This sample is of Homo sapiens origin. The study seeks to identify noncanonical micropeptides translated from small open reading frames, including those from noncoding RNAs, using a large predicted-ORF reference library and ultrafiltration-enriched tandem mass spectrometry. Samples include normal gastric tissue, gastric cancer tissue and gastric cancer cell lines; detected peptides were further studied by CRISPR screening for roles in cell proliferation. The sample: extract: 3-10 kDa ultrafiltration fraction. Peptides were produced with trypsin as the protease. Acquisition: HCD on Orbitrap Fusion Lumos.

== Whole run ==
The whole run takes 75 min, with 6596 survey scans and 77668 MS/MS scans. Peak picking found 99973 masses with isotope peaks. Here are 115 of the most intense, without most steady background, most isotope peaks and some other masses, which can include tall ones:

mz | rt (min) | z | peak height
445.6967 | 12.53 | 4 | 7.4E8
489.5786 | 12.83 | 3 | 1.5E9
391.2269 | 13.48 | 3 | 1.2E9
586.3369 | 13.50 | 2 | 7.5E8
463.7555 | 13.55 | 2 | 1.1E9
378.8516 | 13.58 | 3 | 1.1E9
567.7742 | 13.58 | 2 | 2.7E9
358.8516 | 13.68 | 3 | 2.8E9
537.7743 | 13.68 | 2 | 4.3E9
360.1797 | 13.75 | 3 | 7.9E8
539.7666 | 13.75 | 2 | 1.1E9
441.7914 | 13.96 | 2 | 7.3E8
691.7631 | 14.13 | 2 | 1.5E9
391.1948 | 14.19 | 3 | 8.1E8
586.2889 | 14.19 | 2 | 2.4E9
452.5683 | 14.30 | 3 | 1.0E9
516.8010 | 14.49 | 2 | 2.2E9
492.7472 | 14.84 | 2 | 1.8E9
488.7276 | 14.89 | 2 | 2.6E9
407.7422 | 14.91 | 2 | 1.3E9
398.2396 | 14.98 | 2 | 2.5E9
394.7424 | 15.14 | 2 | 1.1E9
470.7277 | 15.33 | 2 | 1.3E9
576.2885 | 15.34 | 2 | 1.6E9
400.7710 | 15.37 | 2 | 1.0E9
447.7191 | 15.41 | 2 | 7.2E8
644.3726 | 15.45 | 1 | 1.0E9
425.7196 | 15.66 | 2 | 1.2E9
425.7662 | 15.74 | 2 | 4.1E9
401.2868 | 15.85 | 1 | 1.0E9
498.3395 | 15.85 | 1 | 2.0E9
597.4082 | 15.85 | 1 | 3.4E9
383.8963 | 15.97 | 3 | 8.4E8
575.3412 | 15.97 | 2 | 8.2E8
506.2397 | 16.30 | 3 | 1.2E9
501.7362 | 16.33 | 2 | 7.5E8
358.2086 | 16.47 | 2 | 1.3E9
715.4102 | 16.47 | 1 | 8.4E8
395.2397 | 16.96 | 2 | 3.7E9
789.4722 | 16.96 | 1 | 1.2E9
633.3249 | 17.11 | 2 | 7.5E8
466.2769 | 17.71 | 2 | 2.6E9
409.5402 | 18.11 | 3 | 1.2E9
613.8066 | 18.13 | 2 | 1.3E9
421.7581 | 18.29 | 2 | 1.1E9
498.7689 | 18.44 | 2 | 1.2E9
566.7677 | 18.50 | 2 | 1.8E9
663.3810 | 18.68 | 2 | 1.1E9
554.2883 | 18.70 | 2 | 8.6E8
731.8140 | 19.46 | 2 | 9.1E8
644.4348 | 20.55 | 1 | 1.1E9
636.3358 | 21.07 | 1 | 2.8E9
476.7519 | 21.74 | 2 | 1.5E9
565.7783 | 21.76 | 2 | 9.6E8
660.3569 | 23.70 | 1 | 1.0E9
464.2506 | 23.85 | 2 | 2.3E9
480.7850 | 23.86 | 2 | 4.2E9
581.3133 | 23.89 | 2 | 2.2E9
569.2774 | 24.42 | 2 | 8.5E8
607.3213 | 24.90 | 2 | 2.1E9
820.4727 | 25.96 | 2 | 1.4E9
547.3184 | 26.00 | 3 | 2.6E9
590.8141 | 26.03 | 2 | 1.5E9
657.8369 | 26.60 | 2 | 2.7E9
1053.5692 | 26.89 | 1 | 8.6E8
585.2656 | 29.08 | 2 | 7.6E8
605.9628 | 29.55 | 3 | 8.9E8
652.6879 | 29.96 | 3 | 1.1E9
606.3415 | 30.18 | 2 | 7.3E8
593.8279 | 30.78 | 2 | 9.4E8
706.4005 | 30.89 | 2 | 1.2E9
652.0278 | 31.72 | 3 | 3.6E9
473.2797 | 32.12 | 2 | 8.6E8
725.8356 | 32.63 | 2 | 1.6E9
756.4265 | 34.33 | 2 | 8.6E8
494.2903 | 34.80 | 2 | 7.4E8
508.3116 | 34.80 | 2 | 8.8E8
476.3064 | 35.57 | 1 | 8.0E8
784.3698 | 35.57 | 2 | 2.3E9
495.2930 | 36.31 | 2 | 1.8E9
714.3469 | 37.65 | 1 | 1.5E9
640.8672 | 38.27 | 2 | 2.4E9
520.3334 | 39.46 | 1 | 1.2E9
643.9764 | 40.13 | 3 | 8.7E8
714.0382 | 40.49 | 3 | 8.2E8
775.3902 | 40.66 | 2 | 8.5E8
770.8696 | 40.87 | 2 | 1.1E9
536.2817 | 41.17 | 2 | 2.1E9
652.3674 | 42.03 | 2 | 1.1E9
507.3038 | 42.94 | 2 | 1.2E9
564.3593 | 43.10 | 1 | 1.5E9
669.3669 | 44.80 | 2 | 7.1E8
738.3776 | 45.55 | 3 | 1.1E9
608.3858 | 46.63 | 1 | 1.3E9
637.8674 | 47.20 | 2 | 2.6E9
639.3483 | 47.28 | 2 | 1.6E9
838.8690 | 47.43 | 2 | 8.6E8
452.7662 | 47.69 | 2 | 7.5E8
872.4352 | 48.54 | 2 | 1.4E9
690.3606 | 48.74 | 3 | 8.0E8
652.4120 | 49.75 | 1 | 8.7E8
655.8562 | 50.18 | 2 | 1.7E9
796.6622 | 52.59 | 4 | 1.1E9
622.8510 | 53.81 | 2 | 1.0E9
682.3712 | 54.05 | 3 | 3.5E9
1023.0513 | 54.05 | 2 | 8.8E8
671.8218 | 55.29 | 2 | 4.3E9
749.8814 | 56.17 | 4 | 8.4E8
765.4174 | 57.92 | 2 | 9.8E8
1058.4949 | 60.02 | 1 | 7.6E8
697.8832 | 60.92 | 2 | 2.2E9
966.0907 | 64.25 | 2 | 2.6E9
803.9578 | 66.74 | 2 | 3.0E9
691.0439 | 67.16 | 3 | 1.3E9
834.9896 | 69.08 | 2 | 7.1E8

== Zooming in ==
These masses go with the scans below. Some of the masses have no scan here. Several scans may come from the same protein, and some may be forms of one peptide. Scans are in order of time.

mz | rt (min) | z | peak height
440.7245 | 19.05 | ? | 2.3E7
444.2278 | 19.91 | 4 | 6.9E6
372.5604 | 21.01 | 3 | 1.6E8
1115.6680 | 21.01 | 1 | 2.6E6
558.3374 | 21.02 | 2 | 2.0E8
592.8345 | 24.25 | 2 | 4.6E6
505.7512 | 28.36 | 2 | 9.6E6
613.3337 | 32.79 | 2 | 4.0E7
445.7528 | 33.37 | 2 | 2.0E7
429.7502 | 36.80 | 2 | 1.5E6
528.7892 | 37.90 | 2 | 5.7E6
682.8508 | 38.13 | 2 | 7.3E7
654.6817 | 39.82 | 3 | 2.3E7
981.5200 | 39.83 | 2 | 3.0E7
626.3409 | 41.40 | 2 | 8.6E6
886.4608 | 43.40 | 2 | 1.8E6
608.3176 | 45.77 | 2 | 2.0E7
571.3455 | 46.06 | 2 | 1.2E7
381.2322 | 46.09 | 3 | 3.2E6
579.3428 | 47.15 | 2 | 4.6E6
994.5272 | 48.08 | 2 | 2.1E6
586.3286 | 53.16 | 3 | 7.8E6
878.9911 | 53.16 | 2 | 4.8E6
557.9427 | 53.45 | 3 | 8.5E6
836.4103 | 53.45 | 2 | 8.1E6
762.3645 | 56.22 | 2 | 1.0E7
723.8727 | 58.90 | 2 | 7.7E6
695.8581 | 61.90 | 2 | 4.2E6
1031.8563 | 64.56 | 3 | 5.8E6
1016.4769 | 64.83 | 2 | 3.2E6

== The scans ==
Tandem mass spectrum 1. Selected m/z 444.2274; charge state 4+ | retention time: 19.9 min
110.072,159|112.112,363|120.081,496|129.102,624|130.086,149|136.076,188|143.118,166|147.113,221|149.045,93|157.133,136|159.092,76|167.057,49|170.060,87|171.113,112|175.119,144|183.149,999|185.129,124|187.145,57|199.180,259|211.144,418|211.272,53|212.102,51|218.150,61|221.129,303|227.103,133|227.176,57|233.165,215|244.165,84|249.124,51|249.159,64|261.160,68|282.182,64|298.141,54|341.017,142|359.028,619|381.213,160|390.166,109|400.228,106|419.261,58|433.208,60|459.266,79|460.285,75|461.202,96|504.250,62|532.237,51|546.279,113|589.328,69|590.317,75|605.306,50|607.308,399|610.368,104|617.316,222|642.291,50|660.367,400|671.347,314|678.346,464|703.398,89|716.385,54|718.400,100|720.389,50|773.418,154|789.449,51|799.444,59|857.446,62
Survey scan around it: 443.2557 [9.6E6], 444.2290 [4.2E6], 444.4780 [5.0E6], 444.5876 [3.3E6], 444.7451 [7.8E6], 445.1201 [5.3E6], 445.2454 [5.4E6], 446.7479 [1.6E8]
Marked peaks: 147.113 (y_1 +K) | 419.261 (y_4 +SGK) | 720.389 (y_7 +DSV) | 857.446 (y_8 +H) | 261.160 (b_2 +IF) | 129.102 (y_1-H2O) | 130.086 (y_1-NH3) | 233.165 (a_2) | 110.072 (immonium H) | 120.081 (immonium F) | 159.092 (immonium W)
Proposed sequence: IFINNEWHDSVSGKK
Confidence: high, 90%
Source protein: Aldehyde dehydrogenase 1A1 (ALDH1A1, P00352)

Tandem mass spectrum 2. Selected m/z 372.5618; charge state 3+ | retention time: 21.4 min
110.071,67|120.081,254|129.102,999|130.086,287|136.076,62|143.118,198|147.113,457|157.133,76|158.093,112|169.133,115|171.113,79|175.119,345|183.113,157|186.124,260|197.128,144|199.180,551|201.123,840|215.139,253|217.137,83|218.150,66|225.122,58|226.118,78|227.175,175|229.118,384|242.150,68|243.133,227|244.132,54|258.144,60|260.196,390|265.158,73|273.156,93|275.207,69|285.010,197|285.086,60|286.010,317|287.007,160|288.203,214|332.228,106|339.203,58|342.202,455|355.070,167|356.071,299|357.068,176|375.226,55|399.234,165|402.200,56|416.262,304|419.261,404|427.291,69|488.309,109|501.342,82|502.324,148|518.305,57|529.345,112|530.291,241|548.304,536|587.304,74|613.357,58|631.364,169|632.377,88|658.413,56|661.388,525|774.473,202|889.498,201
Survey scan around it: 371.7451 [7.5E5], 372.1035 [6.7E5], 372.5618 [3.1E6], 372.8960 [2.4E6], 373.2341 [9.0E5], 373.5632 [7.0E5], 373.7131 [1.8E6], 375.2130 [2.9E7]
Marked peaks: 147.113 (y_1 +K) | 275.207 (y_2 +K) | 332.228 (y_3 +G) | 419.261 (y_4 +S) | 548.304 (y_5 +E) | 661.388 (y_6 +I) | 774.473 (y_7 +L) | 889.498 (y_8 +D) | 227.175 (b_2 +IL) | 342.202 (b_3 +D) | 129.102 (y_1-H2O) | 130.086 (y_1-NH3) | 530.291 (y_5-H2O) | 199.180 (a_2) | 273.156 (int(SGK)) | 402.200 (int(ESGK))
Proposed sequence: ILDLIESGKK
Confidence: very high, 99%
Source protein: Aldehyde dehydrogenase 1A1 (ALDH1A1, P00352)

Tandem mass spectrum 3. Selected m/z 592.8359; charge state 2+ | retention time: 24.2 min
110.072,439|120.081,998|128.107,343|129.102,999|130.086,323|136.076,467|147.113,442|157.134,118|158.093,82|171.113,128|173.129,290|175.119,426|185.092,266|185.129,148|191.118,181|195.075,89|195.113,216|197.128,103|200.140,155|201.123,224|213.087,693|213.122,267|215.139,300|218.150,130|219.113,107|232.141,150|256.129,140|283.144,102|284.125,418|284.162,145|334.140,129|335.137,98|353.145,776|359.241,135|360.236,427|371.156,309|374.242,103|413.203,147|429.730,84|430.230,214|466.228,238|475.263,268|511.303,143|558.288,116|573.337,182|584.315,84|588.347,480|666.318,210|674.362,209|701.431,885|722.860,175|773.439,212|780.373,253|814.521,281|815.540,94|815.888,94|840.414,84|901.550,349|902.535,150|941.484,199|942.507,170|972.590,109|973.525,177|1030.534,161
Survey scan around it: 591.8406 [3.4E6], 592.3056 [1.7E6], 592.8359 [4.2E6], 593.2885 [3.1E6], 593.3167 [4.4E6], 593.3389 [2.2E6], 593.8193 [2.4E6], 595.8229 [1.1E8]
Marked peaks: 147.113 (y_1 +K) | 360.236 (y_3 +GR) | 475.263 (y_4 +D) | 588.347 (y_5 +L) | 701.431 (y_6 +L) | 814.521 (y_7 +I) | 901.550 (y_8 +S) | 972.590 (y_9 +A) | 213.087 (b_2 +[Delta:H(2)C(2)]-EG) | 284.125 (b_3 +A) | 371.156 (b_4 +S) | 129.102 (y_1-H2O) | 130.086 (y_1-NH3) | 195.075 (b_2-H2O) | 353.145 (b_4-H2O) | 466.228 (b_5-H2O) | 185.092 (a_2) | 256.129 (a_3)
Proposed sequence: [Delta:H(2)C(2)]-EGASILLDGRK
Confidence: high, 85%
Next best: other [very low, 15%]
Source protein: Methylmalonate-semialdehyde/malonate-semialdehyde dehydrogenase [acylating], mitochondrial (ALDH6A1, Q02252)

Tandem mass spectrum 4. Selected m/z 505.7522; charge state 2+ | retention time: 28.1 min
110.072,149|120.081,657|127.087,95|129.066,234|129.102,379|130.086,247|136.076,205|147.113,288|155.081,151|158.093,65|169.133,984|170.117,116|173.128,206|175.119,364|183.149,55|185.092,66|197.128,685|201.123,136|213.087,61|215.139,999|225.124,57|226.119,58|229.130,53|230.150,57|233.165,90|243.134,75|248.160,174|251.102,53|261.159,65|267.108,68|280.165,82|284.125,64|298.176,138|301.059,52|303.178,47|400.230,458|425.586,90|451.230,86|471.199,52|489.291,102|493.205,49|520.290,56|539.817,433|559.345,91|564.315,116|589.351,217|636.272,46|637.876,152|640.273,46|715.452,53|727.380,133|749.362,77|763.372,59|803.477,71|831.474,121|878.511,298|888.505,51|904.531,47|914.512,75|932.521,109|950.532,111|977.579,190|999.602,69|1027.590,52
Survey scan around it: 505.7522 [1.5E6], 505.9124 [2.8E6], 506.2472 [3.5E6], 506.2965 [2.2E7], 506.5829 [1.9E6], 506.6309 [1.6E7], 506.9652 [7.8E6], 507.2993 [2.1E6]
Marked peaks: 175.119 (y_1 +R) | 451.230 (y_3 +FE) | 564.315 (y_4 +I) | 727.380 (y_5 +Y) | 155.081 (b_2 +[Delta:H(2)C(2)]-AG) | 284.125 (b_3 +E) | 158.093 (y_1-NH3) | 127.087 (a_2) | 120.081 (immonium F) | 136.076 (immonium Y)
Proposed sequence: [Delta:H(2)C(2)]-AGEYIFER
Confidence: moderate, 65%
Next best: other [very low, 35%]
Source protein: Methylmalonate-semialdehyde/malonate-semialdehyde dehydrogenase [acylating], mitochondrial (ALDH6A1, Q02252), if the peptide is right

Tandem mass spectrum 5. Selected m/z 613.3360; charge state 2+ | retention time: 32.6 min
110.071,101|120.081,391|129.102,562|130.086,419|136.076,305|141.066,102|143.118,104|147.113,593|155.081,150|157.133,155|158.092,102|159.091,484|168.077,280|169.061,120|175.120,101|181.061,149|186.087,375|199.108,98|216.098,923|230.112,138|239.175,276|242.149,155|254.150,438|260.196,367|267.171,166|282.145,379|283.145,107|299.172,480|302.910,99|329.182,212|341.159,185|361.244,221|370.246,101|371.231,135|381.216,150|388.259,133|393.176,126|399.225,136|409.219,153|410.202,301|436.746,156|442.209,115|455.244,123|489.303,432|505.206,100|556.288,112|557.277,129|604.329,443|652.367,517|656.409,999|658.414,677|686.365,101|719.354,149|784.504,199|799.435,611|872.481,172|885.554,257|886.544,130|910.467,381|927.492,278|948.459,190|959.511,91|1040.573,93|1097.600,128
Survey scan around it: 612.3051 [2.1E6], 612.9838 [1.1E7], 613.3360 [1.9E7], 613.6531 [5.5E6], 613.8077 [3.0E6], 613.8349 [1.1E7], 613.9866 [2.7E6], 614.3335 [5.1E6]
Marked peaks: 147.113 (y_1 +K) | 260.196 (y_2 +L) | 388.259 (y_3 +Q) | 489.303 (y_4 +T) | 652.367 (y_5 +Y) | 799.435 (y_6 +F) | 927.492 (y_7 +Q) | 1040.573 (y_8 +I) | 1097.600 (y_9 +G) | 186.087 (b_2 +QG) | 299.172 (b_3 +I) | 129.102 (y_1-H2O) | 130.086 (y_1-NH3) | 370.246 (y_3-H2O) | 371.231 (y_3-NH3) | 910.467 (y_7-NH3) | 455.244 (y_7-H2O++) | 168.077 (b_2-H2O) | 169.061 (b_2-NH3) | 282.145 (b_3-NH3) | 409.219 (b_4-H2O) | 410.202 (b_4-NH3) | 556.288 (b_5-H2O) | 557.277 (b_5-NH3) | 719.354 (b_6-H2O) | 948.459 (b_8-H2O) | 158.092 (a_2) | 604.329 (precursor-H2O++) | 230.112 (int(TQ)) | 242.149 (int(IQ)) | 393.176 (int(YTQ)) | 120.081 (immonium F) | 136.076 (immonium Y)
Proposed sequence: QGIQFYTQLK
Confidence: very high, 99%
Source protein: Methylmalonate-semialdehyde/malonate-semialdehyde dehydrogenase [acylating], mitochondrial (ALDH6A1, Q02252)

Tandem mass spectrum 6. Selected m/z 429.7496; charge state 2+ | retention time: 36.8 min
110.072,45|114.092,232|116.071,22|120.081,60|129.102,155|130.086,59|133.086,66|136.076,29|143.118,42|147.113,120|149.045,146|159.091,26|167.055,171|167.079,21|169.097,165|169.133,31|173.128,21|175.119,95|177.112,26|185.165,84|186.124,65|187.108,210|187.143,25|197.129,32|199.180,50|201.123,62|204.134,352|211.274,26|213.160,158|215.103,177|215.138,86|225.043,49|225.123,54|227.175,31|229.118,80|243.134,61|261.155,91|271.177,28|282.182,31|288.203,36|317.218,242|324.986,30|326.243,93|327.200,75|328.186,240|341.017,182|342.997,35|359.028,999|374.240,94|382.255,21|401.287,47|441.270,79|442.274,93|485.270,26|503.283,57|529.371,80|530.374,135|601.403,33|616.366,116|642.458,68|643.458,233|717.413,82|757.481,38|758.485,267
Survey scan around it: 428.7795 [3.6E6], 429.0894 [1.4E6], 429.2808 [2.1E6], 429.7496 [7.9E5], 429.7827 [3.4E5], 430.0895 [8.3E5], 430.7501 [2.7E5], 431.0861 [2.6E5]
Marked peaks: 147.113 (y_1 +K) | 204.134 (y_2 +G) | 261.155 (y_3 +G) | 374.240 (y_4 +L) | 503.283 (y_5 +E) | 616.366 (y_6 +L) | 717.413 (y_7 +T) | 243.134 (b_2 +[Acetyl]-VT) | 129.102 (y_1-H2O) | 130.086 (y_1-NH3) | 186.124 (y_2-H2O) | 187.108 (y_2-NH3) | 225.123 (b_2-H2O) | 114.092 (a_1) | 215.138 (a_2)
Proposed sequence: [Acetyl]-VTLELGGK
Confidence: high, 90%
Source protein: Aldehyde dehydrogenase 1A1 (ALDH1A1, P00352) (or a close relative)

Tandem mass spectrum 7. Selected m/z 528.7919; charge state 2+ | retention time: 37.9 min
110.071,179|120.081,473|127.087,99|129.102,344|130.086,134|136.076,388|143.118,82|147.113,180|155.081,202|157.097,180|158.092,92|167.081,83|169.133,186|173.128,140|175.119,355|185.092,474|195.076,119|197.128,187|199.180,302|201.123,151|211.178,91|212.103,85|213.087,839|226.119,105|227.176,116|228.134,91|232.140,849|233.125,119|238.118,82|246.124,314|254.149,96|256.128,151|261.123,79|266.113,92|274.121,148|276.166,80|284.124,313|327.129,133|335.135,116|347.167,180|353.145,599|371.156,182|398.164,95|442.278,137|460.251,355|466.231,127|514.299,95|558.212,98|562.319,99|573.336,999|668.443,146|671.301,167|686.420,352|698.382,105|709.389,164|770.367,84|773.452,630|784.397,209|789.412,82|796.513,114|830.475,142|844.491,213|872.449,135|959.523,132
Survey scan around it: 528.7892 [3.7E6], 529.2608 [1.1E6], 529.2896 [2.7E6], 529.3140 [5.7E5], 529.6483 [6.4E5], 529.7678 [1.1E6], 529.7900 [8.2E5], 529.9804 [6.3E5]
Compared with scan 3, this peptide measures about 128.09 Da lighter. Shared peaks include that scan's b_2, b_3 and b_4. Moved by the same mass: that scan's y_3 to 232.140 (y_2 here), y_4 to 347.167 (y_3 here), y_5 to 460.251 (y_4 here), y_6 to 573.336 (y_5 here), y_7 to 686.420 (y_6 here).
Marked peaks: 175.119 (y_1 +R) | 232.140 (y_2 +G) | 347.167 (y_3 +D) | 460.251 (y_4 +L) | 573.336 (y_5 +L) | 686.420 (y_6 +I) | 773.452 (y_7 +S) | 844.491 (y_8 +A) | 213.087 (b_2 +[Delta:H(2)C(2)]-EG) | 284.124 (b_3 +A) | 371.156 (b_4 +S) | 158.092 (y_1-NH3) | 195.076 (b_2-H2O) | 266.113 (b_3-H2O) | 353.145 (b_4-H2O) | 466.231 (b_5-H2O) | 185.092 (a_2) | 256.128 (a_3) | 173.128 (int(SI-CO)) | 199.180 (int(IL-CO)) | 201.123 (int(SI)) | 227.176 (int(IL))
Proposed sequence: [Delta:H(2)C(2)]-EGASILLDGR
Confidence: high, 85%
Next best: other [very low, 15%]
Source protein: Methylmalonate-semialdehyde/malonate-semialdehyde dehydrogenase [acylating], mitochondrial (ALDH6A1, Q02252)

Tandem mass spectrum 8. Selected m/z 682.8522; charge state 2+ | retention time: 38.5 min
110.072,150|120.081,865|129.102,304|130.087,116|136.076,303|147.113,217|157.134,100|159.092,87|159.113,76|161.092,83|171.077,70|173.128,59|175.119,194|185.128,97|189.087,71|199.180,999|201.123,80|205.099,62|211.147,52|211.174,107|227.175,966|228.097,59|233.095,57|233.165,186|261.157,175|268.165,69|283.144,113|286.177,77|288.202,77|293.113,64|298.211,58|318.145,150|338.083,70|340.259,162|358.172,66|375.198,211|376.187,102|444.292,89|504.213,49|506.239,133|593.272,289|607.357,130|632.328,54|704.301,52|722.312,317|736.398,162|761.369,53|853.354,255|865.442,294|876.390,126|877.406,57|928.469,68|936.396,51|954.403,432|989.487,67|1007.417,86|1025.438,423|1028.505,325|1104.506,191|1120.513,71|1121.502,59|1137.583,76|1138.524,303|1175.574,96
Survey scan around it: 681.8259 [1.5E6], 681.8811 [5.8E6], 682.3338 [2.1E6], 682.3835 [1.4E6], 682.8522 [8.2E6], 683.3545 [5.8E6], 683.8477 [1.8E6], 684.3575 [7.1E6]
Marked peaks: 147.113 (y_1 +K) | 261.157 (y_3 +GG) | 375.198 (y_4 +N) | 506.239 (y_5 +M) | 593.272 (y_6 +S) | 722.312 (y_7 +E) | 853.354 (y_8 +M) | 954.403 (y_9 +T) | 1025.438 (y_10 +A) | 1138.524 (y_11 +L) | 227.175 (b_2 +LL) | 340.259 (b_3 +L) | 129.102 (y_1-H2O) | 130.087 (y_1-NH3) | 358.172 (y_4-NH3) | 704.301 (y_7-H2O) | 936.396 (y_9-H2O) | 504.213 (y_10-H2O++) | 1120.513 (y_11-H2O) | 1121.502 (y_11-NH3) | 199.180 (a_2) | 157.134 (int(LA-CO)) | 185.128 (int(LA)) | 205.099 (int(TM-CO)) | 233.095 (int(TM)) | 268.165 (int(LAT-H2O)) | 286.177 (int(LAT)) | 298.211 (int(LLA))
Proposed sequence: LLLATMESMNGGK
Confidence: very high, 99%
Source protein: Aldehyde dehydrogenase 1A1 (ALDH1A1, P00352)

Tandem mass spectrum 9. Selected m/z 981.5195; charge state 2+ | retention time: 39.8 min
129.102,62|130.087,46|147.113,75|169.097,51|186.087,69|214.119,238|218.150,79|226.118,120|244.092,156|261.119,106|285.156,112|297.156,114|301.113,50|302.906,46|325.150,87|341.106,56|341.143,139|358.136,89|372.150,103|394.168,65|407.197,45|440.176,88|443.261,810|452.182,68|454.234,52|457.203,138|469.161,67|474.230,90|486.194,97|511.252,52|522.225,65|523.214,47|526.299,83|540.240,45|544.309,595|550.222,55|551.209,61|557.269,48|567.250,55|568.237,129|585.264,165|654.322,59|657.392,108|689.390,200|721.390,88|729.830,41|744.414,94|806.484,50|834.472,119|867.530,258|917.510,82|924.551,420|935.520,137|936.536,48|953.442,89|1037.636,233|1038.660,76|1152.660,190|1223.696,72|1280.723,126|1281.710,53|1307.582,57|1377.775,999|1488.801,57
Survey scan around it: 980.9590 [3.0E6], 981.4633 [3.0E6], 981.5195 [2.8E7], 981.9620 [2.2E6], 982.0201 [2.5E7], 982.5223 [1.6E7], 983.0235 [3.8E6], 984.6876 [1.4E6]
Marked peaks: 147.113 (y_1 +K) | 218.150 (y_2 +A) | 443.261 (y_4 +PQ) | 544.309 (y_5 +T) | 657.392 (y_6 +I) | 867.530 (y_8 +PL) | 924.551 (y_9 +G) | 1037.636 (y_10 +L) | 1152.660 (y_11 +D) | 1223.696 (y_12 +A) | 1280.723 (y_13 +G) | 1377.775 (y_14 +P) | 689.390 (y_14++) | 214.119 (b_2 +VN) | 285.156 (b_3 +A) | 457.203 (b_5 +GD) | 585.264 (b_6 +Q) | 129.102 (y_1-H2O) | 130.087 (y_1-NH3) | 526.299 (y_5-H2O) | 1488.801 (y_15-NH3) | 744.414 (y_15-H2O++) | 325.150 (b_4-NH3) | 440.176 (b_5-NH3) | 567.250 (b_6-H2O) | 568.237 (b_6-NH3) | 557.269 (a_6) | 186.087 (int(NA)) | 226.118 (int(QP)) | 244.092 (int(DQ)) | 297.156 (int(PQA)) | 301.113 (int(GDQ)) | 341.143 (int(DQP)) | 358.136 (int(NAGD)) | 372.150 (int(AGDQ)) | 511.252 (int(PGADLG))
Proposed sequence: VNAGDQPGADLGPLITPQAK
Confidence: very high, 99%
Source protein: Methylmalonate-semialdehyde/malonate-semialdehyde dehydrogenase [acylating], mitochondrial (ALDH6A1, Q02252)

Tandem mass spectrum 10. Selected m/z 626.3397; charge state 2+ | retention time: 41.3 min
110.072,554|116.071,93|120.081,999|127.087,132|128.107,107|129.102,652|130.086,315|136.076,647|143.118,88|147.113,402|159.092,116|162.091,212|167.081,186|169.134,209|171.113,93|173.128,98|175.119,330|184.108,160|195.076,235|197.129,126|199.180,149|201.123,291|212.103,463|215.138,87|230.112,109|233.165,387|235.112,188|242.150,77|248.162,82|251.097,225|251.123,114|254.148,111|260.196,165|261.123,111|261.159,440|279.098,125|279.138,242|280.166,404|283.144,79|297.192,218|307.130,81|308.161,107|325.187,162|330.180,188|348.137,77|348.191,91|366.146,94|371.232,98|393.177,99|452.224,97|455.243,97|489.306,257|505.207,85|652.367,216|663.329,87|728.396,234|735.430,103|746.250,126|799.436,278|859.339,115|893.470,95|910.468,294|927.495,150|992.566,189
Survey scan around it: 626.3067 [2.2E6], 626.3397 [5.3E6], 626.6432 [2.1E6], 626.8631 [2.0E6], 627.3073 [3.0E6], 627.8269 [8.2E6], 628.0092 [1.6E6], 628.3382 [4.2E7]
Compared with scan 5, this peptide measures about 26.01 Da heavier. The peaks in common include that scan's y_1, y_2, y_4, y_5, y_6 and y_7. Moved by the same mass: scan 5's b_3 to 325.187.
Marked peaks: 147.113 (y_1 +K) | 260.196 (y_2 +L) | 489.306 (y_4 +TQ) | 652.367 (y_5 +Y) | 799.436 (y_6 +F) | 927.495 (y_7 +Q) | 212.103 (b_2 +[Delta:H(2)C(2)]-QG) | 325.187 (b_3 +I) | 129.102 (y_1-H2O) | 130.086 (y_1-NH3) | 371.232 (y_3-NH3) | 910.468 (y_7-NH3) | 455.243 (y_7-H2O++) | 195.076 (b_2-NH3) | 308.161 (b_3-NH3) | 127.087 (a_1) | 184.108 (a_2) | 297.192 (a_3) | 143.118 (int(GI-CO)) | 171.113 (int(GI)) | 230.112 (int(TQ)) | 242.150 (int(IQ)) | 393.177 (int(YTQ)) | 120.081 (immonium F) | 136.076 (immonium Y)
Proposed sequence: [Delta:H(2)C(2)]-QGIQFYTQLK
Confidence: high, 85%
Next best: other [very low, 15%]
Source protein: Methylmalonate-semialdehyde/malonate-semialdehyde dehydrogenase [acylating], mitochondrial (ALDH6A1, Q02252)

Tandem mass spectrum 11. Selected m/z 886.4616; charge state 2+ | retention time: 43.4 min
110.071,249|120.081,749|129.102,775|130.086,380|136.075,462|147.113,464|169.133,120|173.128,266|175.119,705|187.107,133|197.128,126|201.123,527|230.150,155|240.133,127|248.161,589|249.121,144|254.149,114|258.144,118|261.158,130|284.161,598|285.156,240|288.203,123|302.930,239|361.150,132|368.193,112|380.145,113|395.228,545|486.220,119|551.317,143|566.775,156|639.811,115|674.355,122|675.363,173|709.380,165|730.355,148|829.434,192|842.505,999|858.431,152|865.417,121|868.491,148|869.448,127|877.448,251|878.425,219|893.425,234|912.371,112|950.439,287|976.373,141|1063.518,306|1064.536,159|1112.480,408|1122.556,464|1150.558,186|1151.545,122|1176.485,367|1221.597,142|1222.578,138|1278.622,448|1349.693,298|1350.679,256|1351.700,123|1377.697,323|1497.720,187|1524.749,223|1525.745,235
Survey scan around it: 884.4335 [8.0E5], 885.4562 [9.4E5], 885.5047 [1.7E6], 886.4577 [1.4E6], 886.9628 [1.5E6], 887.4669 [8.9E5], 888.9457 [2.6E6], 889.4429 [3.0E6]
Marked peaks: no ion series assigned
Proposed sequence: unidentified

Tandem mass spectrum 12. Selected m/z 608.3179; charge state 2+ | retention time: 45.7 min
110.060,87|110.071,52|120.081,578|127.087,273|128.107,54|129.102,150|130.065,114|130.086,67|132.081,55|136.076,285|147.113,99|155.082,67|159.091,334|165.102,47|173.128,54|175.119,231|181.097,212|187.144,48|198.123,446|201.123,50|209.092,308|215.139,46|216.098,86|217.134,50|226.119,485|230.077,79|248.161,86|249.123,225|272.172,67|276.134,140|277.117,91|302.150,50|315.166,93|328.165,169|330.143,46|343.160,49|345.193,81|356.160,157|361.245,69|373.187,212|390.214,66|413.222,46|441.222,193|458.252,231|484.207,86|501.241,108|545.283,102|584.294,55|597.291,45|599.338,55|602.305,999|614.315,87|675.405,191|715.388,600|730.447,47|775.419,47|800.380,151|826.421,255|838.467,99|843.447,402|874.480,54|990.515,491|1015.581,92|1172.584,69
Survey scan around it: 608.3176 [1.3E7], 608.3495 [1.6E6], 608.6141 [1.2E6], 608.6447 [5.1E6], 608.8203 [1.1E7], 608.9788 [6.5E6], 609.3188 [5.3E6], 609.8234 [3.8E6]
Marked peaks: 175.119 (y_1 +R) | 458.252 (y_3 +PW) | 545.283 (y_4 +S) | 602.305 (y_5 +G) | 715.388 (y_6 +I) | 843.447 (y_7 +Q) | 990.515 (y_8 +F) | 155.082 (b_1 +[Delta:H(2)C(2)]-Q) | 226.119 (b_2 +A) | 373.187 (b_3 +F) | 501.241 (b_4 +Q) | 441.222 (y_3-NH3) | 584.294 (y_5-H2O) | 826.421 (y_7-NH3) | 413.222 (y_7-H2O++) | 209.092 (b_2-NH3) | 356.160 (b_3-NH3) | 127.087 (a_1) | 198.123 (a_2) | 345.193 (a_3) | 276.134 (int(FQ)) | 120.081 (immonium F) | 159.091 (immonium W)
Proposed sequence: [Delta:H(2)C(2)]-QAFQIGSPWR
Confidence: high, 90%
Source protein: Aldehyde dehydrogenase 1A1 (ALDH1A1, P00352)

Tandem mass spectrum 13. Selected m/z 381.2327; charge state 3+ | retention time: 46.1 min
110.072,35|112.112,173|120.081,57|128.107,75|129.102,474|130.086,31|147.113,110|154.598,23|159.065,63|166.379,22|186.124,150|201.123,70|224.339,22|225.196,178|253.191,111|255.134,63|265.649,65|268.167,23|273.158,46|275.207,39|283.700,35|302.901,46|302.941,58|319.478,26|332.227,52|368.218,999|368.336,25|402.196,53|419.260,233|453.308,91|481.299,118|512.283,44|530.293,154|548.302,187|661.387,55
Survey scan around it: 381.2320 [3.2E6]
Compared with scan 2, the neutral mass is about 26.01 Da heavier. The peaks in common include scan 2's y_1, y_2, y_3, y_4, y_5 and y_6. Shifted by that mass: that scan's b_2 to 253.191, b_3 to 368.218.
Marked peaks: 147.113 (y_1 +K) | 275.207 (y_2 +K) | 332.227 (y_3 +G) | 419.260 (y_4 +S) | 548.302 (y_5 +E) | 661.387 (y_6 +I) | 253.191 (b_2 +[Delta:H(2)C(2)]-IL) | 368.218 (b_3 +D) | 481.299 (b_4 +L) | 129.102 (y_1-H2O) | 130.086 (y_1-NH3) | 530.293 (y_5-H2O) | 265.649 (y_5-H2O++) | 112.112 (a_1) | 225.196 (a_2) | 453.308 (a_4) | 186.124 (int(GK)) | 273.158 (int(SGK)) | 402.196 (int(ESGK))
Proposed sequence: [Delta:H(2)C(2)]-ILDLIESGKK
Confidence: high, 90%
Source protein: Aldehyde dehydrogenase 1A1 (ALDH1A1, P00352)

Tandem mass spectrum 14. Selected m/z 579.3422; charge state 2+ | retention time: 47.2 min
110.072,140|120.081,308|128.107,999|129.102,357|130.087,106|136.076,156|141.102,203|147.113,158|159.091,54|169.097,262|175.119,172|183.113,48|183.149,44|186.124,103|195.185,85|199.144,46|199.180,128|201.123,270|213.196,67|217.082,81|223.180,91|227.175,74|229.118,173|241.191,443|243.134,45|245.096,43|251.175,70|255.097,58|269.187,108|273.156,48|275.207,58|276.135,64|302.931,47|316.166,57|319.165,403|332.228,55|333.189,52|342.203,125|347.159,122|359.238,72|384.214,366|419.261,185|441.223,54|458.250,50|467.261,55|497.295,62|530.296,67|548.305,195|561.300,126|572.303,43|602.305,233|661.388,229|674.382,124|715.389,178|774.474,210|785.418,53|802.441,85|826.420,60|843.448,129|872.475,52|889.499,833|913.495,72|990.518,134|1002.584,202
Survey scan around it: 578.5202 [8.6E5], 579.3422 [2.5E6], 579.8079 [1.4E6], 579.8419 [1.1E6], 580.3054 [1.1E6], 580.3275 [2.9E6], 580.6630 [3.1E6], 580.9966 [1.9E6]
Compared with scan 2, the neutral mass is about 42.01 Da heavier. The peaks in common include that scan's y_1, y_2, y_3, y_4, y_5, y_6, y_7 and y_8. Shifted by that mass: scan 2's b_2 to 269.187, b_3 to 384.214.
Marked peaks: 147.113 (y_1 +K) | 275.207 (y_2 +K) | 332.228 (y_3 +G) | 419.261 (y_4 +S) | 548.305 (y_5 +E) | 661.388 (y_6 +I) | 774.474 (y_7 +L) | 889.499 (y_8 +D) | 1002.584 (y_9 +L) | 269.187 (b_2 +[Acetyl]-IL) | 384.214 (b_3 +D) | 497.295 (b_4 +L) | 129.102 (y_1-H2O) | 130.087 (y_1-NH3) | 530.296 (y_5-H2O) | 872.475 (y_8-NH3) | 251.175 (b_2-H2O) | 128.107 (a_1) | 241.191 (a_2) | 186.124 (int(GK)) | 199.180 (int(LI-CO)) | 201.123 (int(LD-CO)) | 217.082 (int(ES)) | 227.175 (int(LI)) | 229.118 (int(LD)) | 243.134 (int(IE)) | 273.156 (int(SGK)) | 342.203 (int(LDL))
Proposed sequence: [Acetyl]-ILDLIESGKK
Confidence: high, 85%
Next best: other [very low, 15%]
Source protein: Aldehyde dehydrogenase 1A1 (ALDH1A1, P00352)

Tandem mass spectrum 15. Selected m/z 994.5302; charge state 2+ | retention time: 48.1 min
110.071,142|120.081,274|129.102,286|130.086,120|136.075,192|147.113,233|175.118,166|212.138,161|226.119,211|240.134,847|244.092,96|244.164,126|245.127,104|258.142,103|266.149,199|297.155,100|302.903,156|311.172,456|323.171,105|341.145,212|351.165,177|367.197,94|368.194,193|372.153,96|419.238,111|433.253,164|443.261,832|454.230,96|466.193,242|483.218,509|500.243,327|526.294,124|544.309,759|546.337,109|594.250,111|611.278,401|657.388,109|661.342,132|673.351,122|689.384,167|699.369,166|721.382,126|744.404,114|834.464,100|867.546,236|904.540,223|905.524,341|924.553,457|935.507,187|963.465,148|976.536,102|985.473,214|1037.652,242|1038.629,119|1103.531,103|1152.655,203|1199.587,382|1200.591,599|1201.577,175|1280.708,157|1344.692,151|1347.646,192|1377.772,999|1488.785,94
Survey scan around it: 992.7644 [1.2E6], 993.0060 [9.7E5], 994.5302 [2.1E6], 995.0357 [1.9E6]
Against scan 9, this peptide measures about 26.02 Da heavier. The peaks in common include scan 9's y_4, y_5, y_6, y_9, y_11, y_13, y_14 and y_14++. Moved by the same mass: scan 9's b_2 to 240.134, b_3 to 311.172, b_5 to 483.218, b_6 to 611.278.
Marked peaks: 147.113 (y_1 +K) | 443.261 (y_4 +PQA) | 544.309 (y_5 +T) | 657.388 (y_6 +I) | 924.553 (y_9 +GPL) | 1152.655 (y_11 +DL) | 1280.708 (y_13 +GA) | 1377.772 (y_14 +P) | 689.384 (y_14++) | 240.134 (b_2 +[Delta:H(2)C(2)]-VN) | 311.172 (b_3 +A) | 368.194 (b_4 +G) | 483.218 (b_5 +D) | 611.278 (b_6 +Q) | 129.102 (y_1-H2O) | 130.086 (y_1-NH3) | 526.294 (y_5-H2O) | 1488.785 (y_15-NH3) | 744.404 (y_15-H2O++) | 351.165 (b_4-NH3) | 466.193 (b_5-NH3) | 594.250 (b_6-NH3) | 212.138 (a_2) | 226.119 (int(QP)) | 244.092 (int(DQ)) | 297.155 (int(PQA)) | 341.145 (int(DQP)) | 372.153 (int(AGDQ)) | 454.230 (int(PGADL))
Proposed sequence: [Delta:H(2)C(2)]-VNAGDQPGADLGPLITPQAK
Confidence: high, 85%
Next best: other [very low, 15%]
Source protein: Methylmalonate-semialdehyde/malonate-semialdehyde dehydrogenase [acylating], mitochondrial (ALDH6A1, Q02252)

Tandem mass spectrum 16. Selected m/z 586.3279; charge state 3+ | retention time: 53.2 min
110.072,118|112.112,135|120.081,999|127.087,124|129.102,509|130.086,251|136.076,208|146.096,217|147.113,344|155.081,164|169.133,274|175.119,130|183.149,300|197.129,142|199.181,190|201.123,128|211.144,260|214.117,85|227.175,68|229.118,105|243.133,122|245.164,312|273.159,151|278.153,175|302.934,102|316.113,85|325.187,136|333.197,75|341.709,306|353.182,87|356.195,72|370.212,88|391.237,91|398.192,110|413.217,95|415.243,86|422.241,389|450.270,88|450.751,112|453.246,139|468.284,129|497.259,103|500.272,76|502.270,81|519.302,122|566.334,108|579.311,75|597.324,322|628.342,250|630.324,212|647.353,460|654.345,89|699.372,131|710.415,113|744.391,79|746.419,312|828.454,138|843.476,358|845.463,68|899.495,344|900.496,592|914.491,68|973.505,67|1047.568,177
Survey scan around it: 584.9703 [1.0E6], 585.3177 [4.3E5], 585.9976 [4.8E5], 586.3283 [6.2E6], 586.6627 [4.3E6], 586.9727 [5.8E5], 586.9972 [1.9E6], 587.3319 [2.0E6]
Marked peaks: 147.113 (y_1 +K) | 278.153 (y_2 +M) | 391.237 (y_3 +I) | 647.353 (y_5 +QQ) | 746.419 (y_6 +V) | 843.476 (y_7 +P) | 422.241 (y_7++) | 900.496 (y_8 +G) | 450.751 (y_8++) | 1047.568 (y_9 +F) | 211.144 (b_2 +[Delta:H(2)C(2)]-IA) | 468.284 (b_4 +KE) | 597.324 (b_5 +E) | 914.491 (b_8 +IFG) | 129.102 (y_1-H2O) | 130.086 (y_1-NH3) | 502.270 (y_4-NH3) | 630.324 (y_5-NH3) | 450.270 (b_4-H2O) | 579.311 (b_5-H2O) | 112.112 (a_1) | 183.149 (a_2) | 127.087 (int(GP-CO)) | 155.081 (int(GP)) | 169.133 (int(PV-CO)) | 197.129 (int(PV)) | 243.133 (int(EI)) | 325.187 (int(PVQ)) | 356.195 (int(VQQ)) | 453.246 (int(PVQQ)) | 500.272 (int(KEEI)) | 120.081 (immonium F)
Proposed sequence: [Delta:H(2)C(2)]-IAKEEIFGPVQQIMK
Confidence: high, 85%
Next best: other [very low, 15%]
Source protein: Aldehyde dehydrogenase 1A1 (ALDH1A1, P00352)

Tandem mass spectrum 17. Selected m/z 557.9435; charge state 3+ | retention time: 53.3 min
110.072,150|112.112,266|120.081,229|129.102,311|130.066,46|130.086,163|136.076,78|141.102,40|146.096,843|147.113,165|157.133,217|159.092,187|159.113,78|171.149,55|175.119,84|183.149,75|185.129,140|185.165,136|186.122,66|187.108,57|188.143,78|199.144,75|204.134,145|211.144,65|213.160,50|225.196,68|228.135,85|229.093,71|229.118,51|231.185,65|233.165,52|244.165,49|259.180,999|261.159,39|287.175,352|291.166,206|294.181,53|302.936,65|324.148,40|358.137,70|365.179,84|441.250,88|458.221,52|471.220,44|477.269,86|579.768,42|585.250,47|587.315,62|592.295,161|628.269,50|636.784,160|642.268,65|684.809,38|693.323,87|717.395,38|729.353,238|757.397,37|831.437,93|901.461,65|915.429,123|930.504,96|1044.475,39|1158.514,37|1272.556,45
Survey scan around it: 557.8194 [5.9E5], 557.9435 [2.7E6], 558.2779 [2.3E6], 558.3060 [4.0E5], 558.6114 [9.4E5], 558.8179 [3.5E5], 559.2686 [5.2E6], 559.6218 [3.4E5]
Marked peaks: 147.113 (y_1 +K) | 204.134 (y_2 +G) | 291.166 (y_3 +S) | 477.269 (y_5 +SV) | 592.295 (y_6 +D) | 729.353 (y_7 +H) | 365.179 (y_7++) | 915.429 (y_8 +W) | 458.221 (y_8++) | 1044.475 (y_9 +E) | 1158.514 (y_10 +N) | 579.768 (y_10++) | 1272.556 (y_11 +N) | 636.784 (y_11++) | 693.323 (y_12++ +I) | 287.175 (b_2 +[Delta:H(2)C(2)]-IF) | 129.102 (y_1-H2O) | 130.086 (y_1-NH3) | 186.122 (y_2-H2O) | 187.108 (y_2-NH3) | 628.269 (y_11-NH3++) | 684.809 (y_12-NH3++) | 112.112 (a_1) | 259.180 (a_2) | 228.135 (int(IN)) | 229.093 (int(NN)) | 233.165 (int(FI-CO)) | 261.159 (int(FI)) | 324.148 (int(WH)) | 358.137 (int(NNE)) | 471.220 (int(INNE)) | 110.072 (immonium H) | 120.081 (immonium F) | 159.092 (immonium W)
Proposed sequence: [Delta:H(2)C(2)]-IFINNEWHDSVSGK
Confidence: moderate, 80%
Next best: other [very low, 20%]
Source protein: Aldehyde dehydrogenase 1A1 (ALDH1A1, P00352), if the peptide is right

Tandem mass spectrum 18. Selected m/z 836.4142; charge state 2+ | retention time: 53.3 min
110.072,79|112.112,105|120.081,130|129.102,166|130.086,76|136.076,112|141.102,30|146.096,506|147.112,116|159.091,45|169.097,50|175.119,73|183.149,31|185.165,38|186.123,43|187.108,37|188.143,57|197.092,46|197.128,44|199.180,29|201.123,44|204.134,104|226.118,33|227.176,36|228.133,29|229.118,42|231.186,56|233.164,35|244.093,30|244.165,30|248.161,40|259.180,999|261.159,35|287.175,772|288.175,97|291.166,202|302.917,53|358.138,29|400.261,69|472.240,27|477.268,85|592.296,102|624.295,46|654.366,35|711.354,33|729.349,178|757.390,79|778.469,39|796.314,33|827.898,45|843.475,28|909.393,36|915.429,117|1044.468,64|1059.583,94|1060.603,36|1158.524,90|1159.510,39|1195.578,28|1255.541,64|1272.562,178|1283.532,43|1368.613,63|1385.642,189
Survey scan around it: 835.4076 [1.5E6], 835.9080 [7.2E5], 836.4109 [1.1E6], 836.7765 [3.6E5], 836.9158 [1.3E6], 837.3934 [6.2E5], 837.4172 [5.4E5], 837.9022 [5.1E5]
Marked peaks: 147.112 (y_1 +K) | 204.134 (y_2 +G) | 291.166 (y_3 +S) | 477.268 (y_5 +SV) | 592.296 (y_6 +D) | 729.349 (y_7 +H) | 915.429 (y_8 +W) | 1044.468 (y_9 +E) | 1158.524 (y_10 +N) | 1272.562 (y_11 +N) | 1385.642 (y_12 +I) | 287.175 (b_2 +[Delta:H(2)C(2)]-IF) | 400.261 (b_3 +I) | 757.390 (b_6 +NNE) | 129.102 (y_1-H2O) | 130.086 (y_1-NH3) | 186.123 (y_2-H2O) | 187.108 (y_2-NH3) | 711.354 (y_7-H2O) | 1255.541 (y_11-NH3) | 1368.613 (y_12-NH3) | 112.112 (a_1) | 259.180 (a_2) | 827.898 (precursor-NH3++) | 228.133 (int(IN)) | 233.164 (int(FI-CO)) | 244.093 (int(NE)) | 261.159 (int(FI)) | 358.138 (int(NNE)) | 110.072 (immonium H) | 120.081 (immonium F) | 159.091 (immonium W)
Proposed sequence: [Delta:H(2)C(2)]-IFINNEWHDSVSGK
Confidence: high, 85%
Next best: other [very low, 15%]
Source protein: Aldehyde dehydrogenase 1A1 (ALDH1A1, P00352)

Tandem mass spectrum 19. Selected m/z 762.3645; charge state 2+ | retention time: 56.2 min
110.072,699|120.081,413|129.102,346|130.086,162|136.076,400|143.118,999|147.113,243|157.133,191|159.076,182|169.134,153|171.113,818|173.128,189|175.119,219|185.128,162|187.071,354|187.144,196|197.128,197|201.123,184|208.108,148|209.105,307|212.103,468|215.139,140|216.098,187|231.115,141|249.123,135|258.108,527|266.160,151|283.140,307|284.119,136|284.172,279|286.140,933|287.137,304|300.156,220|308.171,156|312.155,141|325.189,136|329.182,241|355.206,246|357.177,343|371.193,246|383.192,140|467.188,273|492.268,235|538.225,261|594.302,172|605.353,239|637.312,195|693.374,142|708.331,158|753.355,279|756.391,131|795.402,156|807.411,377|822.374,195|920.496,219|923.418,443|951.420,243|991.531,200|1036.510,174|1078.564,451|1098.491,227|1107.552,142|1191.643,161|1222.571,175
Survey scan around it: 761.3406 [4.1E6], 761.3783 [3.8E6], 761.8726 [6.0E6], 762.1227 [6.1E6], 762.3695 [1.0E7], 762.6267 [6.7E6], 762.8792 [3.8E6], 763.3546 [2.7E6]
Marked peaks: 175.119 (y_1 +R) | 951.420 (y_8) | 1098.491 (y_9 +F) | 208.108 (b_2-H2O) | 753.355 (precursor-H2O++) | 120.081 (immonium F)
Proposed sequence: QPTVFSNVTDEMR
Confidence: low, 40%
Next best: other [low, 60%]
Source protein: Aldehyde dehydrogenase 1A1 (ALDH1A1, P00352), if the peptide is right

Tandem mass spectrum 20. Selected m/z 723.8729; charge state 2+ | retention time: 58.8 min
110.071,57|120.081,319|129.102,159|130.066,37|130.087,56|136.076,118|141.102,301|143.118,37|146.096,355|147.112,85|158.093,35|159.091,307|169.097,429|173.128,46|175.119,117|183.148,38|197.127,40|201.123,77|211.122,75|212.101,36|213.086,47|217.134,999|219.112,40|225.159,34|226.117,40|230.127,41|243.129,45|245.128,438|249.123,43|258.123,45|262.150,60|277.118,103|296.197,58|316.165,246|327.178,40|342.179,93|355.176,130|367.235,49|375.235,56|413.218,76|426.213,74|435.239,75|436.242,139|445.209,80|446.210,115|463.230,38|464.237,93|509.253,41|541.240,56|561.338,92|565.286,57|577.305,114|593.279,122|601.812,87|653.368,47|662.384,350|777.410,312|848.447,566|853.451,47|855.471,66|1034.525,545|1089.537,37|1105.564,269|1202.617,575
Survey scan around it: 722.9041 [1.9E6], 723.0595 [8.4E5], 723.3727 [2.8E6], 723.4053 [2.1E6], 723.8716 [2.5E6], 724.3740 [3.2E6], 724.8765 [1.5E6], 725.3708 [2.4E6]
Marked peaks: 175.119 (y_1 +R) | 262.150 (y_2 +S) | 375.235 (y_3 +L) | 561.338 (y_5 +SV) | 662.384 (y_6 +T) | 777.410 (y_7 +D) | 848.447 (y_8 +A) | 1034.525 (y_9 +W) | 1105.564 (y_10 +A) | 1202.617 (y_11 +P) | 601.812 (y_11++) | 245.128 (b_2 +[Delta:H(2)C(2)]-AF) | 342.179 (b_3 +P) | 413.218 (b_4 +A) | 158.093 (y_1-NH3) | 509.253 (y_9-NH3++) | 217.134 (a_2) | 141.102 (int(PA-CO)) | 169.097 (int(PA)) | 173.128 (int(LS-CO)) | 201.123 (int(LS)) | 230.127 (int(AW-CO)) | 258.123 (int(AW)) | 316.165 (int(FPA)) | 355.176 (int(PAW)) | 426.213 (int(PAWA)) | 541.240 (int(PAWAD)) | 120.081 (immonium F) | 159.091 (immonium W)
Proposed sequence: [Delta:H(2)C(2)]-AFPAWADTSVLSR
Confidence: high, 85%
Next best: other [very low, 15%]
Source protein: Methylmalonate-semialdehyde/malonate-semialdehyde dehydrogenase [acylating], mitochondrial (ALDH6A1, Q02252)

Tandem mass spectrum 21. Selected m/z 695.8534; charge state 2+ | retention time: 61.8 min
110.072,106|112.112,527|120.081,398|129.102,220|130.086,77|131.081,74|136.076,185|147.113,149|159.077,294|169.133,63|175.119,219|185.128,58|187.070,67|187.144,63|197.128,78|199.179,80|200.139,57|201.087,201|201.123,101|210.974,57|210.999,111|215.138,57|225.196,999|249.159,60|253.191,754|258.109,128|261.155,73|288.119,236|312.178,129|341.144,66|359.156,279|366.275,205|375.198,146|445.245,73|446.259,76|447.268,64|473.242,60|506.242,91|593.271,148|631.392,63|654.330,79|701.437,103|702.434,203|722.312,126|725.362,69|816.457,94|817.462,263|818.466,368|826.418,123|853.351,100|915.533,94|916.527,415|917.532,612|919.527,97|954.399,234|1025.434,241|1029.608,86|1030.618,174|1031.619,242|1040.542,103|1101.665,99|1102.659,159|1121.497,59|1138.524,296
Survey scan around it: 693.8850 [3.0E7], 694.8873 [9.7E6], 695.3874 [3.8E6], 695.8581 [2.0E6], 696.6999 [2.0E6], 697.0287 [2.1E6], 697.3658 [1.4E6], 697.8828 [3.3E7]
Compared with scan 8, the neutral mass is about 26.00 Da heavier. Shared peaks include scan 8's y_4, y_5, y_6, y_7, y_8, y_9, y_10 and y_11.
Marked peaks: 147.113 (y_1 +K) | 261.155 (y_3 +GG) | 375.198 (y_4 +N) | 506.242 (y_5 +M) | 593.271 (y_6 +S) | 722.312 (y_7 +E) | 853.351 (y_8 +M) | 954.399 (y_9 +T) | 1025.434 (y_10 +A) | 1138.524 (y_11 +L) | 253.191 (b_2 +[Delta:H(2)C(2)]-LL) | 366.275 (b_3 +L) | 129.102 (y_1-H2O) | 130.086 (y_1-NH3) | 1121.497 (y_11-NH3) | 112.112 (a_1) | 225.196 (a_2)
Proposed sequence: [Delta:H(2)C(2)]-LLLATMESMNGGK
Confidence: moderate, 75%
Next best: other [very low, 25%]
Source protein: Aldehyde dehydrogenase 1A1 (ALDH1A1, P00352), if the peptide is right

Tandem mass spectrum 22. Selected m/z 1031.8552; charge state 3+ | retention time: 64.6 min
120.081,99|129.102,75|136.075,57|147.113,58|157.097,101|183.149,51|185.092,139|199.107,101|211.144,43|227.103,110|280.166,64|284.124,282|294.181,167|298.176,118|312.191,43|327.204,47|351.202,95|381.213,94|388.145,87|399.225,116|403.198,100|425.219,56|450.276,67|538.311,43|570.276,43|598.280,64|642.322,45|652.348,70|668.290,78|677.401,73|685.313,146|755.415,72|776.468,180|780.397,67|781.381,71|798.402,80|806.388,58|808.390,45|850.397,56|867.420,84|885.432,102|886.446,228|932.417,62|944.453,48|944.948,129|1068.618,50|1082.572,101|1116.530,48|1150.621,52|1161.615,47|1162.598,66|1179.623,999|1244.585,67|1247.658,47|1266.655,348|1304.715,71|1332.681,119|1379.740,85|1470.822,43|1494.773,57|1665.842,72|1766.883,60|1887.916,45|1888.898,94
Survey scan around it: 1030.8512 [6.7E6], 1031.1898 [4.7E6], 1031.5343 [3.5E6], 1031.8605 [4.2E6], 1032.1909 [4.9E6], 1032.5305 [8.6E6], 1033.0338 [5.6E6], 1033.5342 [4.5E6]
Marked peaks: 147.113 (y_1 +K) | 932.417 (y_8) | 1116.530 (y_10 +AI) | 1244.585 (y_12 +GA) | 867.420 (y_17++) | 1887.916 (y_19 +PG) | 944.453 (y_19++) | 227.103 (b_2 +[Delta:H(2)C(2)]-EA) | 284.124 (b_3 +G) | 781.381 (b_8) | 129.102 (y_1-H2O) | 199.107 (a_2) | 120.081 (immonium F) | 136.075 (immonium Y)
Proposed sequence: [Delta:H(2)C(2)]-EAGFPPGVVNIVPGYGPTAGAAISSHMDIDK
Confidence: low, 40%
Next best: other [low, 60%]
Source protein: Aldehyde dehydrogenase 1A1 (ALDH1A1, P00352), if the peptide is right

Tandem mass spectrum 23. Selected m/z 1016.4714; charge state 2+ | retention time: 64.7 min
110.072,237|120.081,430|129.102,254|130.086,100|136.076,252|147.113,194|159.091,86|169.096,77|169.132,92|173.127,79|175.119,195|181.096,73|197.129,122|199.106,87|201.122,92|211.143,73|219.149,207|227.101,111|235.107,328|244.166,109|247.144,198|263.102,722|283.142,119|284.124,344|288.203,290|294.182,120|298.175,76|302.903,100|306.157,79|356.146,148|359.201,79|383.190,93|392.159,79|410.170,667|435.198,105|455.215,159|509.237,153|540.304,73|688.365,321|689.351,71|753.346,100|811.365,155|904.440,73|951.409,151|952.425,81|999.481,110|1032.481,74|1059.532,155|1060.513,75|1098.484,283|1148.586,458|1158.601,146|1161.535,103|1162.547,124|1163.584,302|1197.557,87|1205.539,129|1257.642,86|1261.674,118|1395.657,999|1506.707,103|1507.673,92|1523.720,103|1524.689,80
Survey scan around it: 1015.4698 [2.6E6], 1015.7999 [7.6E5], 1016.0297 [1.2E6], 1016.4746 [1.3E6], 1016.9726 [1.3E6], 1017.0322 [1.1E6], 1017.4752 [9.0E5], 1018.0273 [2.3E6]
Marked peaks: 175.119 (y_1 +R) | 306.157 (y_2 +M) | 435.198 (y_3 +E) | 951.409 (y_8) | 1098.484 (y_9 +F) | 1197.557 (y_10 +V) | 1395.657 (y_12 +PT) | 1523.720 (y_13 +Q) | 263.102 (b_2 +[Acetyl]-GY) | 410.170 (b_3 +F) | 509.237 (b_4 +V) | 1506.707 (y_13-NH3) | 753.346 (y_13-H2O++) | 392.159 (b_3-H2O) | 235.107 (a_2) | 173.127 (int(TV-CO)) | 181.096 (int(PT-H2O)) | 199.106 (int(PT)) | 201.122 (int(TV)) | 219.149 (int(FV-CO)) | 247.144 (int(FV)) | 298.175 (int(PTV)) | 120.081 (immonium F) | 136.076 (immonium Y)
Proposed sequence: [Acetyl]-GYFVQPTVFSNVTDEMR
Confidence: high, 85%
Next best: other [very low, 15%]
Source protein: Aldehyde dehydrogenase 1A1 (ALDH1A1, P00352)

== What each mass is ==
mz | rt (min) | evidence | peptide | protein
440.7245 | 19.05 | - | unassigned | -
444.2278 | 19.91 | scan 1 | IFINNEWHDSVSGKK | ALDH1A1
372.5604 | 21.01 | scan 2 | ILDLIESGKK | ALDH1A1
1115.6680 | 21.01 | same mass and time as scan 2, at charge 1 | ILDLIESGKK | ALDH1A1
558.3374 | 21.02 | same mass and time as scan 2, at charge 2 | ILDLIESGKK | ALDH1A1
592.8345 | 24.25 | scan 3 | [Delta:H(2)C(2)]-EGASILLDGRK | ALDH6A1
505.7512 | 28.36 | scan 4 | [Delta:H(2)C(2)]-AGEYIFER (uncertain) | ALDH6A1, if the peptide is right
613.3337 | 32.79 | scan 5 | QGIQFYTQLK | ALDH6A1
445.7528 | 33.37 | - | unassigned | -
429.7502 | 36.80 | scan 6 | [Acetyl]-VTLELGGK | ALDH1A1 (or a close relative)
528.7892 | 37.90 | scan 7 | [Delta:H(2)C(2)]-EGASILLDGR | ALDH6A1
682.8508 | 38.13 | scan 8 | LLLATMESMNGGK | ALDH1A1
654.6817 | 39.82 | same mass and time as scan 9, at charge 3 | VNAGDQPGADLGPLITPQAK | ALDH6A1
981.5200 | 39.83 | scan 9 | VNAGDQPGADLGPLITPQAK | ALDH6A1
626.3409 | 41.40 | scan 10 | [Delta:H(2)C(2)]-QGIQFYTQLK | ALDH6A1
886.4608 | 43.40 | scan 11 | unassigned | -
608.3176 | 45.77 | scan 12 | [Delta:H(2)C(2)]-QAFQIGSPWR | ALDH1A1
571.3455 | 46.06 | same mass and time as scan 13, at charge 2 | [Delta:H(2)C(2)]-ILDLIESGKK | ALDH1A1
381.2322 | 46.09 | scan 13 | [Delta:H(2)C(2)]-ILDLIESGKK | ALDH1A1
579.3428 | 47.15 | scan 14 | [Acetyl]-ILDLIESGKK | ALDH1A1
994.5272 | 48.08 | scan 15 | [Delta:H(2)C(2)]-VNAGDQPGADLGPLITPQAK | ALDH6A1
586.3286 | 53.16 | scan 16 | [Delta:H(2)C(2)]-IAKEEIFGPVQQIMK | ALDH1A1
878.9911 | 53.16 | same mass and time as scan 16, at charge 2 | [Delta:H(2)C(2)]-IAKEEIFGPVQQIMK | ALDH1A1
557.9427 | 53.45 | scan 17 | [Delta:H(2)C(2)]-IFINNEWHDSVSGK (uncertain) | ALDH1A1, if the peptide is right
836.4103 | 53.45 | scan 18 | [Delta:H(2)C(2)]-IFINNEWHDSVSGK | ALDH1A1
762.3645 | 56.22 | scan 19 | QPTVFSNVTDEMR (only a guess) | ALDH1A1, if the peptide is right
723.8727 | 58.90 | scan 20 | [Delta:H(2)C(2)]-AFPAWADTSVLSR | ALDH6A1
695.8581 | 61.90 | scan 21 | [Delta:H(2)C(2)]-LLLATMESMNGGK (uncertain) | ALDH1A1, if the peptide is right
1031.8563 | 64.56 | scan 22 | [Delta:H(2)C(2)]-EAGFPPGVVNIVPGYGPTAGAAISSHMDIDK (only a guess) | ALDH1A1, if the peptide is right
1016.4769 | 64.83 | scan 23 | [Acetyl]-GYFVQPTVFSNVTDEMR | ALDH1A1

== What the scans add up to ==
- Scans 1, 2, 6, 8, 12, 13, 14, 16, 18 and 23: 8 peptides of Aldehyde dehydrogenase 1A1 (ALDH1A1, P00352). These scans cover residues 23-37, 69-78, 101-113, 266-273, 354-363 and 379-410 of its 501 residues. 1 of the peptides could also come from a close relative. Scans 17, 19, 21 and 22 may belong here too.
- Scans 3, 5, 7, 9, 10, 15 and 20: 5 peptides of Methylmalonate-semialdehyde/malonate-semialdehyde dehydrogenase [acylating], mitochondrial (ALDH6A1, Q02252). These scans cover residues 89-101, 345-364, 377-387 and 501-510 of its 535 residues. Scan 4 may belong here too.